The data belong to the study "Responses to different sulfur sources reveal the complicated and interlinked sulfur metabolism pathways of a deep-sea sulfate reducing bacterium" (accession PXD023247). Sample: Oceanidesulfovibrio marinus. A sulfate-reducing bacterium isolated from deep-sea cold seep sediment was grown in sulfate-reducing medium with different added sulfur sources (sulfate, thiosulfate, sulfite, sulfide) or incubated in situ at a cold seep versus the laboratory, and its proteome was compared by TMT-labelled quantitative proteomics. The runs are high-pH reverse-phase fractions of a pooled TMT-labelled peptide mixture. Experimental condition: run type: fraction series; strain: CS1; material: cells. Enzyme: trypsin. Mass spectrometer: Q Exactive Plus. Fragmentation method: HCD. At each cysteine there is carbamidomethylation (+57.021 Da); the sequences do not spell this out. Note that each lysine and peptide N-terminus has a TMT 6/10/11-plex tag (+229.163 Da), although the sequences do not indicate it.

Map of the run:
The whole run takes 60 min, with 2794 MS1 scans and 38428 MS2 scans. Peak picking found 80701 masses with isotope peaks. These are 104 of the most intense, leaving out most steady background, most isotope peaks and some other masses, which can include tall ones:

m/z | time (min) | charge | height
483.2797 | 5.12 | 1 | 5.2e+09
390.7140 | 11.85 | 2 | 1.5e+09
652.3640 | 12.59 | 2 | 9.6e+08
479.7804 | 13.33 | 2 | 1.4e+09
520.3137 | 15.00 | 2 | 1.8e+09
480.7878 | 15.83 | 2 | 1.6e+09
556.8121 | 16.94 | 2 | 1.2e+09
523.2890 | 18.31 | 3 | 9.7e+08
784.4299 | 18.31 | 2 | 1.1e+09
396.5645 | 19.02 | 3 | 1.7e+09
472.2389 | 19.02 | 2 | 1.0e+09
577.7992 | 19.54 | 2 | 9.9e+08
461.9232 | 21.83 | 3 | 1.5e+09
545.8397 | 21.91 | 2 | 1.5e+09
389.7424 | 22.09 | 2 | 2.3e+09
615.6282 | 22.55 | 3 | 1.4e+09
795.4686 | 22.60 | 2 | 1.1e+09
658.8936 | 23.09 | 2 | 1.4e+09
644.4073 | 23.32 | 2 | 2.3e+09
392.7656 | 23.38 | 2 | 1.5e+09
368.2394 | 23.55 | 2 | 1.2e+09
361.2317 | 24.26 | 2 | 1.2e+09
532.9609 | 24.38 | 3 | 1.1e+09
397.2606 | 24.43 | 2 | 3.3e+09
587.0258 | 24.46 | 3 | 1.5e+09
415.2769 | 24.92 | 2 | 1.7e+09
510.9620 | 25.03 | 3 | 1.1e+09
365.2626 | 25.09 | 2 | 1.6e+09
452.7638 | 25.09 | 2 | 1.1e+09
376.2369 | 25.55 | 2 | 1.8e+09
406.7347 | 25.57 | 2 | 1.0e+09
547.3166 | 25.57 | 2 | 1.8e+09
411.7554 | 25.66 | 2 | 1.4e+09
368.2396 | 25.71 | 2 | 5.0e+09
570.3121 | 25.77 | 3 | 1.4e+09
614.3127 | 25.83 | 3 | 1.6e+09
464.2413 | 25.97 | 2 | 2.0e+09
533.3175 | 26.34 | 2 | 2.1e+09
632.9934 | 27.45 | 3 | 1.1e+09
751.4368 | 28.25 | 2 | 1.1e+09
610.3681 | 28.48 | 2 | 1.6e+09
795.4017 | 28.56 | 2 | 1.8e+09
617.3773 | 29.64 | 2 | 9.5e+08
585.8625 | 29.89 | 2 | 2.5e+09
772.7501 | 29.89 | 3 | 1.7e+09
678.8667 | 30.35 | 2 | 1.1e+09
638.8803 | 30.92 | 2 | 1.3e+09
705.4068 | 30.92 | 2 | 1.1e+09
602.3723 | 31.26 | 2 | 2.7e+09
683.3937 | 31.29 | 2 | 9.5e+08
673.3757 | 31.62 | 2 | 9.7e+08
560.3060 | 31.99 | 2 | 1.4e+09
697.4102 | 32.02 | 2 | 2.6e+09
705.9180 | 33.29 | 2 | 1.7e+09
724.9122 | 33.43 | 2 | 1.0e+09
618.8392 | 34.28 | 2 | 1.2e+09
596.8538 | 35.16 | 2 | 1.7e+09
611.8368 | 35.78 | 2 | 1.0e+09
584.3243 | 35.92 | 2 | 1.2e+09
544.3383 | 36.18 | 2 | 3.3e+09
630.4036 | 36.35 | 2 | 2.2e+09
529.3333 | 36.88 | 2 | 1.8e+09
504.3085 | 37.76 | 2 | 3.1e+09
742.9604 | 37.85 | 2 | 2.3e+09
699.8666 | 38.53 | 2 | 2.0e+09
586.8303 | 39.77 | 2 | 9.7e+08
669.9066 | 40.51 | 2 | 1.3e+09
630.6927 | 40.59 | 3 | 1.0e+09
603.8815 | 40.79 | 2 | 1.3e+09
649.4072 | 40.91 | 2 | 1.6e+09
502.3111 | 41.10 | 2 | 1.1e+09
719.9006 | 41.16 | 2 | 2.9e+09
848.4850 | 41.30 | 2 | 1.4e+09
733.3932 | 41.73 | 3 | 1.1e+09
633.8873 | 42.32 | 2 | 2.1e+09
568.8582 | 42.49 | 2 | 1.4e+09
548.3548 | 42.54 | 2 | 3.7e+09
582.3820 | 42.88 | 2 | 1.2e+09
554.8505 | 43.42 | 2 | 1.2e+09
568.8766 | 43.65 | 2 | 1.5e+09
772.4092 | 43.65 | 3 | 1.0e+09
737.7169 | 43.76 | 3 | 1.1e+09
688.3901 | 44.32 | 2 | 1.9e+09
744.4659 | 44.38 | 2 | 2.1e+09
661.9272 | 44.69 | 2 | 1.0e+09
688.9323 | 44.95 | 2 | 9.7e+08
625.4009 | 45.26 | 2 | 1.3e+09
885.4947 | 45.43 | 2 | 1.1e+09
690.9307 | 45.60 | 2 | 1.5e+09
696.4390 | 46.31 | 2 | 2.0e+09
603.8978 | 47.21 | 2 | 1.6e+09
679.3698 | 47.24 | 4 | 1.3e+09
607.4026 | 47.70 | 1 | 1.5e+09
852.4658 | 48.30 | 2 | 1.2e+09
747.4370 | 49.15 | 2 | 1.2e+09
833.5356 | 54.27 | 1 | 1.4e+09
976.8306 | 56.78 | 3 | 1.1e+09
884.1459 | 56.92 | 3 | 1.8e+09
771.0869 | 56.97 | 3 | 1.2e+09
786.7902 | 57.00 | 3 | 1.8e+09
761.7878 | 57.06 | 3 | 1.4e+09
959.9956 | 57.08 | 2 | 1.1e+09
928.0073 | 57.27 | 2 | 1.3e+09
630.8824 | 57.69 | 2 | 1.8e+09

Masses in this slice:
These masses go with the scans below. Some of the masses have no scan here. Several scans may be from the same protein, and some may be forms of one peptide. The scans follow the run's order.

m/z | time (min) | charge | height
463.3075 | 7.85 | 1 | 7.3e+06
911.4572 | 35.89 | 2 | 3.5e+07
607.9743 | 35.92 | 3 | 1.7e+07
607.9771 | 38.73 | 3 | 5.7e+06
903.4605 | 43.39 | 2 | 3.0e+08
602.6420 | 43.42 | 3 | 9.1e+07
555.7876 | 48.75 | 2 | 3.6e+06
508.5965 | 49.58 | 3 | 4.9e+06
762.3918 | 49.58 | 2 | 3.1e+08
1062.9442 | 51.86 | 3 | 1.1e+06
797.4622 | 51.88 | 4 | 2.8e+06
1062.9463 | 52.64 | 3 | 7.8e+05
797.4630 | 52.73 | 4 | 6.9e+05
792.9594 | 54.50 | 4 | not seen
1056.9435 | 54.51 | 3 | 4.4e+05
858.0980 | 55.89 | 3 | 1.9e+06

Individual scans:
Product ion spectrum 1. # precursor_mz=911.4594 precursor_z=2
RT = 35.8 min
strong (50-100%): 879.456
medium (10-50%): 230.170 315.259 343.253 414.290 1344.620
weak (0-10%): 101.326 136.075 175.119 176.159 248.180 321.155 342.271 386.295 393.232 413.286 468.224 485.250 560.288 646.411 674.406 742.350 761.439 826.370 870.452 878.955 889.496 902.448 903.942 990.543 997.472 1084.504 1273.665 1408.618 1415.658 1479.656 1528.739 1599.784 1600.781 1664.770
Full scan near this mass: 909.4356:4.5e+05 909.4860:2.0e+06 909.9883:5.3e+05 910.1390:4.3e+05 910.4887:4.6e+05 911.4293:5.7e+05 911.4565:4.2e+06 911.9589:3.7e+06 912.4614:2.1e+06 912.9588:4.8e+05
What each peak is:
879.46 precursor-CH4SO^2
414.29 b2
343.25 b1
230.17 intact tag
315.26 a1
1344.62 y12-CH4SO
175.12 y1
1415.66 y13-CH4SO
1408.62 y12
485.25 y3
386.30 a2
1479.66 y13
321.16 y2-NH3
902.45 precursor-H2O^2
889.50 b7
674.41 b4
646.41 a4
1273.67 b11-CH4SO
997.47 y9-CH4SO
1084.50 y10-CH4SO
761.44 b5
468.22 y3-NH3
136.08 imm Y
990.54 b8
Candidate peptides: {"IAPYSGATM[Oxidation]AEFYR": 0.99}
From: ATP synthase subunit alpha (atpA, A0A6P1ZNI9)

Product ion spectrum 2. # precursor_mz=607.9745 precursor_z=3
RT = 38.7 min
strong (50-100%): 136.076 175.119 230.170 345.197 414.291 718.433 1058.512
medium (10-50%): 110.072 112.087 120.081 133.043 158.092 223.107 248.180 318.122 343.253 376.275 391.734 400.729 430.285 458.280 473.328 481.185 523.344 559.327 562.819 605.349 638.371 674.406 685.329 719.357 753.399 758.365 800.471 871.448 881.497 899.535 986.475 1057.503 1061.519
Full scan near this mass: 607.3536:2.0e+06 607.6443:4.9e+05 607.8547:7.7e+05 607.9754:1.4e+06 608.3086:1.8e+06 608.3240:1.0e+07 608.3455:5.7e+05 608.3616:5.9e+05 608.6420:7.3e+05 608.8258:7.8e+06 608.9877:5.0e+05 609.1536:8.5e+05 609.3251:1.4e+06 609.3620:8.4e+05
The same neutral mass as scan 1, at another charge, but 3 min later. Shared peaks include that scan's b1, b2, b4 and y1.
What each peak is:
175.12 y1
136.08 imm Y
230.17 intact tag
414.29 b2
120.08 imm F
685.33 y5
158.09 y1-NH3
343.25 b1
674.41 b4
112.09 imm R-NH3
Candidate peptides: {"IAPYSGATM[Oxidation]AEFYR": 0.75}
From: ATP synthase subunit alpha (atpA, A0A6P1ZNI9), if the peptide is right

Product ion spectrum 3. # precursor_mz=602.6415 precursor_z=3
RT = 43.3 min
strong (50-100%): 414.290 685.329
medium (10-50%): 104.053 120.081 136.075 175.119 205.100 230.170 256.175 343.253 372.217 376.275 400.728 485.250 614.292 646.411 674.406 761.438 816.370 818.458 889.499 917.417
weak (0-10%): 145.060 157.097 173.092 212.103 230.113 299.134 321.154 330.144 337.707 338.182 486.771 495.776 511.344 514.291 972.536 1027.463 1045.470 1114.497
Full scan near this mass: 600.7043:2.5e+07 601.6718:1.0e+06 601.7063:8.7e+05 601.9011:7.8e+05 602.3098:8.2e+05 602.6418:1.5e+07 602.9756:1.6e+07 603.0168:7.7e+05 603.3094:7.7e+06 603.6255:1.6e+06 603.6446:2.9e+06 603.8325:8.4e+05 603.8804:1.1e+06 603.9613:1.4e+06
Compared with scan 1, this peptide measures about 16.00 Da lighter. The peaks in common include scan 1's b1, b2, b4, b5, b7, y1 and y3.
What each peak is:
414.29 b2
685.33 y5
674.41 b4
816.37 y6
614.29 y4
818.46 b6
175.12 y1
485.25 y3
917.42 y7
343.25 b1
104.05 imm M
230.17 intact tag
136.08 imm Y
120.08 imm F
761.44 b5
889.50 b7
646.41 a4
338.18 y2
212.10 internal-GAT-H2O
511.34 b3
173.09 internal-AT
972.54 b8-H2O
321.15 y2-NH3
1114.50 y10-H2O
1027.46 y9-H2O
299.13 y4-NH3^2
230.11 internal-GAT
145.06 internal-SG
1045.47 y9
Candidate peptides: {"IAPYSGATMAEFYR": 0.99}
From: ATP synthase subunit alpha (atpA, A0A6P1ZNI9)

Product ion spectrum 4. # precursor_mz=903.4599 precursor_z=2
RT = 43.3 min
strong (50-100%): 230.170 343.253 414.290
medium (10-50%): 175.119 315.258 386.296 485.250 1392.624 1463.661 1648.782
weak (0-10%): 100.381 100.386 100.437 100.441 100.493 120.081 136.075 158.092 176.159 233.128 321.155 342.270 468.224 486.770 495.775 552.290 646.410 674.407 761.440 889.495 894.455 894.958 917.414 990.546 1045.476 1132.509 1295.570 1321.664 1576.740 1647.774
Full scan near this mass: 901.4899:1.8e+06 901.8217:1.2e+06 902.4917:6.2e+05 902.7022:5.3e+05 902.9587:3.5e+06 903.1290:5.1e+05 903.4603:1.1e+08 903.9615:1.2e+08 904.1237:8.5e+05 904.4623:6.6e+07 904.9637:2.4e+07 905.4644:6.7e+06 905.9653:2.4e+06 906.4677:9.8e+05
Same neutral mass as scan 3, at another charge and at about the same time. Shared peaks include scan 3's b2, b4, b5, b7, y1, y3, y7 and y9.
What each peak is:
414.29 b2
343.25 b1
230.17 intact tag
1392.62 y12
315.26 a1
1463.66 y13
175.12 y1
485.25 y3
386.30 a2
1132.51 y10
1321.66 b11
321.16 y2-NH3
674.41 b4
894.96 precursor-H2O^2 M+1
1045.48 y9
136.08 imm Y
894.46 precursor-H2O^2
120.08 imm F
468.22 y3-NH3
158.09 y1-NH3
990.55 b8
917.41 y7
761.44 b5
1295.57 y11
889.50 b7
646.41 a4
Candidate peptides: {"IAPYSGATMAEFYR": 0.99}
From: ATP synthase subunit alpha (atpA, A0A6P1ZNI9)

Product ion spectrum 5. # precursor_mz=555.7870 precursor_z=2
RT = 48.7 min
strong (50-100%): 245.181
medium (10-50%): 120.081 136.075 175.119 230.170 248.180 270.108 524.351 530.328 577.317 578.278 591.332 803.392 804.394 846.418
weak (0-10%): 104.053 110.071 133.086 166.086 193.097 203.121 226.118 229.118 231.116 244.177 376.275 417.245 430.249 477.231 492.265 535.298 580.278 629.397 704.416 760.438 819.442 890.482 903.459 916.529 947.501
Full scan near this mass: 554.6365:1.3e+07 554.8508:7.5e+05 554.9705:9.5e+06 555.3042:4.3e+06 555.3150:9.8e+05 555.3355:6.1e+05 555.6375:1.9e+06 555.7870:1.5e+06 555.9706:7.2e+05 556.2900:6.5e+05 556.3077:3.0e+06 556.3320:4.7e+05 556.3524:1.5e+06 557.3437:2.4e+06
What each peak is:
577.32 b3
846.42 b6
230.17 intact tag
120.08 imm F
166.09 y1
430.25 b2
Candidate peptides: {"EAFPGDVF": 0.65}
From: ATP synthase subunit alpha (atpA, A0A6P1ZNI9), if the peptide is right

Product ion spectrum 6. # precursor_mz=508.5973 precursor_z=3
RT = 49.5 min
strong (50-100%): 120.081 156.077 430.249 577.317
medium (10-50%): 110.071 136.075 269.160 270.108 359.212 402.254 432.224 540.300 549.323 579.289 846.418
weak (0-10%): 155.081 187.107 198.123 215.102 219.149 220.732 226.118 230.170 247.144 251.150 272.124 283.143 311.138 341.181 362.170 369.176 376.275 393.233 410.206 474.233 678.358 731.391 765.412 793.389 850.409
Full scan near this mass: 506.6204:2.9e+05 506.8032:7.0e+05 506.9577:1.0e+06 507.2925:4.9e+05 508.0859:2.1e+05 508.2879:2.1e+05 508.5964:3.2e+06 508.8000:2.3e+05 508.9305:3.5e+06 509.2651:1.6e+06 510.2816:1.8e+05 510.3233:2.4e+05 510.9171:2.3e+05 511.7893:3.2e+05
What each peak is:
156.08 y1
577.32 b3
430.25 b2
120.08 imm F
270.11 internal-PGD
269.16 y2
136.08 imm Y
110.07 imm H
846.42 b6
549.32 a3
359.21 b1
579.29 y4
432.22 y3
402.25 a2
311.14 internal-FY
187.11 internal-DV-CO
155.08 internal-PG
850.41 y7
230.17 intact tag
474.23 y8^2
283.14 internal-FY-CO
251.15 y2-H2O
362.17 internal-DVF
247.14 internal-VF
410.21 internal-VFY
369.18 internal-PGDV
678.36 y5
731.39 b5
215.10 internal-DV
793.39 y6
219.15 internal-VF-CO
272.12 internal-GDV
Candidate peptides: {"EAFPGDVFYLH": 0.99}
From: ATP synthase subunit alpha (atpA, A0A6P1ZNI9)

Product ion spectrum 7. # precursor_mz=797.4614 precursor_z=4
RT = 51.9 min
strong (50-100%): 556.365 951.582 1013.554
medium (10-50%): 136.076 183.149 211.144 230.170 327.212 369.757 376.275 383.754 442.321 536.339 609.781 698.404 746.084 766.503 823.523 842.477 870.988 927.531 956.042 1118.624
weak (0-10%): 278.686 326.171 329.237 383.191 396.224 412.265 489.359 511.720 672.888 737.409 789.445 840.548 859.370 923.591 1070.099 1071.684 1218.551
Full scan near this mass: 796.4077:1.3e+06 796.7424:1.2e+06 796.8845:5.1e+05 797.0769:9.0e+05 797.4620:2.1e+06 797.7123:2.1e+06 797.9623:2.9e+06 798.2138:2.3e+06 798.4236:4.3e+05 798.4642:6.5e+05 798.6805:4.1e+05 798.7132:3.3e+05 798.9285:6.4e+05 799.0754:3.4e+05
What each peak is:
556.37 b3
1013.55 y17^2
951.58 b7
183.15 internal-PL-CO
956.04 y16^2
536.34 y7^2
870.99 y14^2
1118.62 y19^2
376.28 y1
746.08 y19^3
766.50 b5
842.48 y13^2
823.52 b6
211.14 internal-PL
230.17 intact tag
442.32 b2
927.53 y15^2
383.19 internal-PIDG
737.41 y11^2
672.89 y10^2
489.36 y2
1070.10 y18^2
923.59 a7
329.24 b1
326.17 internal-PID
396.22 internal-PLGQ
Candidate peptides: {"VINPLGQPIDGLGPIEASDTRPVELK": 0.99}
From: ATP synthase subunit alpha (atpA, A0A6P1ZNI9)

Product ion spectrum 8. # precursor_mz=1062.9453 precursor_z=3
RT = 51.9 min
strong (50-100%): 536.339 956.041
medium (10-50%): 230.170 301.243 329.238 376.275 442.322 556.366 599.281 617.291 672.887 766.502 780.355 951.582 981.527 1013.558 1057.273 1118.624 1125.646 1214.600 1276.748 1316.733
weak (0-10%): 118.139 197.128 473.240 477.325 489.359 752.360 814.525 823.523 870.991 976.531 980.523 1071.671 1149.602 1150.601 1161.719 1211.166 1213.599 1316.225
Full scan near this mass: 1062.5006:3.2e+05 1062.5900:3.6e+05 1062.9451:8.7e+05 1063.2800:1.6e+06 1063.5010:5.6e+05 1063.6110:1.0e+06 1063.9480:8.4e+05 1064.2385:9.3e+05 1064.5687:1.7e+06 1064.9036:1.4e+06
The same neutral mass as scan 7, at another charge and at about the same time. Shared peaks include that scan's y1, y2, y7^2, y10^2, y14^2, y16^2, y17^2 and y19^2.
What each peak is:
956.04 y16^2
536.34 y7^2
1276.75 b10
556.37 b3
951.58 b7
230.17 intact tag
1118.62 y19^2
442.32 b2
329.24 b1
1013.56 y17^2
376.28 y1
1057.27 precursor-NH3^3
1316.73 b11-NH3
672.89 y10^2
766.50 b5
301.24 a1
1161.72 b9
823.52 b6
197.13 internal-PV
870.99 y14^2
489.36 y2
814.53 y5
1316.23 y23^2
1071.67 y7
1211.17 y21^2
Candidate peptides: {"VINPLGQPIDGLGPIEASDTRPVELK": 0.99}
From: ATP synthase subunit alpha (atpA, A0A6P1ZNI9)

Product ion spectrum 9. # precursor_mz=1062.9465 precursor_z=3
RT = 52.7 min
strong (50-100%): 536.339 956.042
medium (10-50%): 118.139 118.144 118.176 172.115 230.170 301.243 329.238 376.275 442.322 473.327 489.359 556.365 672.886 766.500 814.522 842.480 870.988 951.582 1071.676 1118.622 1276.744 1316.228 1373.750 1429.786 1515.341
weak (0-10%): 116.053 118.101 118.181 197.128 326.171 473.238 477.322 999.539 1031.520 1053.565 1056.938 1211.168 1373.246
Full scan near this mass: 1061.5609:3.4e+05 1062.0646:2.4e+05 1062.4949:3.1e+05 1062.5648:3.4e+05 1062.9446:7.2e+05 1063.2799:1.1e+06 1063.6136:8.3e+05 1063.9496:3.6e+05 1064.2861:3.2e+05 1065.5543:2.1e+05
Same neutral mass as scan 7, at another charge. The peaks in common include that scan's y1, y2, y7^2, y10^2, y13^2, y14^2, y16^2 and y19^2.
What each peak is:
536.34 y7^2
956.04 y16^2
556.37 b3
951.58 b7
329.24 b1
1118.62 y19^2
230.17 intact tag
1276.74 b10
376.28 y1
442.32 b2
489.36 y2
1316.23 y23^2
301.24 a1
870.99 y14^2
766.50 b5
672.89 y10^2
1373.75 y24^2 M+1
814.52 y5
842.48 y13^2
1071.68 y7
1429.79 y25^2
197.13 internal-PV
1056.94 precursor-H2O^3
1373.25 y24^2
1211.17 y21^2
326.17 internal-PID
Candidate peptides: {"VINPLGQPIDGLGPIEASDTRPVELK": 0.99}
From: ATP synthase subunit alpha (atpA, A0A6P1ZNI9)

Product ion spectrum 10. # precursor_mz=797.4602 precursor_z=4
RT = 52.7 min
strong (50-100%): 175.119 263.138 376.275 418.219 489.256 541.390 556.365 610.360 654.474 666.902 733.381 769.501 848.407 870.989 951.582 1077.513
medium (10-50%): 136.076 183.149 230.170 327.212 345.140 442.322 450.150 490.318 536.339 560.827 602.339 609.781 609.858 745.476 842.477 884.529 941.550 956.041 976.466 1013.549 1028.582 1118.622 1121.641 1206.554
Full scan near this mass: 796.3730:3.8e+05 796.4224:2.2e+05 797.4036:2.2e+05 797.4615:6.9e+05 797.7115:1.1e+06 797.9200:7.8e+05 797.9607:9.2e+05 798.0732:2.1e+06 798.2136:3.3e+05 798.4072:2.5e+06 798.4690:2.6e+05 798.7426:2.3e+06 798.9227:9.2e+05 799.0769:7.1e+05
Same neutral mass as scan 8, in a different charge state. The peaks in common include scan 8's b3, b7, y1, y7^2, y14^2, y16^2, y17^2 and y19^2.
What each peak is:
556.37 b3
870.99 y14^2
376.28 y1
951.58 b7
842.48 y13^2
442.32 b2
956.04 y16^2
536.34 y7^2
230.17 intact tag
1118.62 y19^2
1013.55 y17^2
Candidate peptides: {"VINPLGQPIDGLGPIEASDTRPVELK": 0.90}
From: ATP synthase subunit alpha (atpA, A0A6P1ZNI9)

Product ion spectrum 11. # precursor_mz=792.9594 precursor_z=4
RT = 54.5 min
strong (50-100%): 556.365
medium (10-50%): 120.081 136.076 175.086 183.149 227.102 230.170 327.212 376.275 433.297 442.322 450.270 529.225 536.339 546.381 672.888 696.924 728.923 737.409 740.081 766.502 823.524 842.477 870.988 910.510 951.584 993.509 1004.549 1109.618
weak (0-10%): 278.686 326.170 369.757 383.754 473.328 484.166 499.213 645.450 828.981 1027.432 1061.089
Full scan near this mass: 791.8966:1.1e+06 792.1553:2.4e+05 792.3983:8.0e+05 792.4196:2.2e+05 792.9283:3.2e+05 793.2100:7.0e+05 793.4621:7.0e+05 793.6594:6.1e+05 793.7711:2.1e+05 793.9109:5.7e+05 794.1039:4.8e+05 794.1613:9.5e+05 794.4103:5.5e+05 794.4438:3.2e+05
Relative to scan 10, this peptide measures about 18.00 Da lighter. Recurring here: that scan's b2, b3, b7, y1, y7^2, y13^2 and y14^2. Moved by the same mass, divided by the ion's charge: scan 10's y17^2 to 1004.55, y19^2 to 1109.62.
What each peak is:
556.37 b3
1109.62 y19^2
376.28 y1
740.08 y19^3
536.34 y7^2
951.58 b7
870.99 y14^2
842.48 y13^2
1004.55 y17^2
230.17 intact tag
766.50 b5
737.41 y11^2
672.89 y10^2
823.52 b6
442.32 b2
326.17 internal-PVE
1061.09 y18^2
Candidate peptides: {"VINPLGQPID[Dehydrated]GLGPIEASDTRPVELK": 0.85}
From: ATP synthase subunit alpha (atpA, A0A6P1ZNI9)

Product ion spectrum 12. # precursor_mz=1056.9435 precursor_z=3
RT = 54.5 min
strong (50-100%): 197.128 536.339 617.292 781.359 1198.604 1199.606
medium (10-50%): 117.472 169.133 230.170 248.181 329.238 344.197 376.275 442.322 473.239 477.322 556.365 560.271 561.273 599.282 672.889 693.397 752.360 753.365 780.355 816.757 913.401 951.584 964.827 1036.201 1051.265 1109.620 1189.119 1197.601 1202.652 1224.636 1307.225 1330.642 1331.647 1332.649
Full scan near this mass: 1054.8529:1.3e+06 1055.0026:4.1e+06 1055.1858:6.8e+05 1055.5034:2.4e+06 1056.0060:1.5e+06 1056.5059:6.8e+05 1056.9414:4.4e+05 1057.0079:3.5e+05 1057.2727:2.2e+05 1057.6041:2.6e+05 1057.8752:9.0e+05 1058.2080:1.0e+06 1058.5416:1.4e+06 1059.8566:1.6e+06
What each peak is:
536.34 y7^2
1109.62 y19^2
556.37 b3
376.28 y1
230.17 intact tag
329.24 b1
1307.23 y23^2
442.32 b2
951.58 b7
1051.27 precursor-NH3^3
672.89 y10^2
Candidate peptides: {"VINPLGQPID[Dehydrated]GLGPIEASDTRPVELK": 0.15, "VINPLGQPIDGLGPIE[Dehydrated]ASDTRPVELK": 0.10}
Positional isomers that this scan does not fully resolve.
From: ATP synthase subunit alpha (atpA, A0A6P1ZNI9), if the peptide is right

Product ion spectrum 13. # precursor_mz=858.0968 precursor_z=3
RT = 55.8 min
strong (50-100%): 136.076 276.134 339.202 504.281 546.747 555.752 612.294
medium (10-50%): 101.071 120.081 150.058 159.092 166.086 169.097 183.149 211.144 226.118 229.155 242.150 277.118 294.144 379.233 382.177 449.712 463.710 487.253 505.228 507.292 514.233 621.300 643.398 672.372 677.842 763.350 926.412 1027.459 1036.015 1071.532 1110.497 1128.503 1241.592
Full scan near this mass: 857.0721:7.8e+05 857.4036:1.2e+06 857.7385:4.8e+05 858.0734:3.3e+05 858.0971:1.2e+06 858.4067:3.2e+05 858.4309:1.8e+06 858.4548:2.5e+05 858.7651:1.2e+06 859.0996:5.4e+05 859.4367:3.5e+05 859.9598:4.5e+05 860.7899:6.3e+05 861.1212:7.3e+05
What each peak is:
504.28 y4
339.20 internal-PLQ
136.08 imm Y
276.13 y2-H2O
672.37 y6
277.12 y2-NH3
294.14 y2
1110.50 b8-H2O
763.35 b5
1241.59 b9
1128.50 b8
120.08 imm F
507.29 internal-PAPLQ
101.07 imm Q
379.23 internal-PAPL
926.41 b6
166.09 y1
1027.46 b7
487.25 y4-NH3
Candidate peptides: {"EGAM[Oxidation]EYTTIISATASEPAPLQF": 0.90}
From: ATP synthase subunit alpha (atpA, A0A6P1ZNI9)

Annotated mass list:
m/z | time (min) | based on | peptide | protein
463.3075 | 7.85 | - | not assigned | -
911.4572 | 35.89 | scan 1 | IAPYSGATM[Oxidation]AEFYR | atpA
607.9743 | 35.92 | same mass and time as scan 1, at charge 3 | IAPYSGATM[Oxidation]AEFYR | atpA
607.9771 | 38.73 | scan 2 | IAPYSGATM[Oxidation]AEFYR (uncertain) | atpA, if the peptide is right
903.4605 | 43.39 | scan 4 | IAPYSGATMAEFYR | atpA
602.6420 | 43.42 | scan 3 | IAPYSGATMAEFYR | atpA
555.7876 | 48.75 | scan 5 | EAFPGDVF (uncertain) | atpA, if the peptide is right
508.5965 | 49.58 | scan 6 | EAFPGDVFYLH | atpA
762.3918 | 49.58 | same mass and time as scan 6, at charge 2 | EAFPGDVFYLH | atpA
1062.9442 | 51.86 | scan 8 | VINPLGQPIDGLGPIEASDTRPVELK | atpA
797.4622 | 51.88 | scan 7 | VINPLGQPIDGLGPIEASDTRPVELK | atpA
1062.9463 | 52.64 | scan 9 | VINPLGQPIDGLGPIEASDTRPVELK | atpA
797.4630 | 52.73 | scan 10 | VINPLGQPIDGLGPIEASDTRPVELK | atpA
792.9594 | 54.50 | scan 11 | VINPLGQPID[Dehydrated]GLGPIEASDTRPVELK | atpA
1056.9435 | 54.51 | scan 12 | VINPLGQPID[Dehydrated]GLGPIEASDTRPVELK (only a guess) | atpA, if the peptide is right
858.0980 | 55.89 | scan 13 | EGAM[Oxidation]EYTTIISATASEPAPLQF | atpA

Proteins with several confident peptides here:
- Scans 1, 3, 4, 6, 7, 8, 9, 10, 11 and 13: 4 peptides of ATP synthase subunit alpha (atpA, A0A6P1ZNI9). These scans cover residues 107-132, 215-250 and 284-294 of its 502 residues. Scans 2, 5 and 12 may belong here too.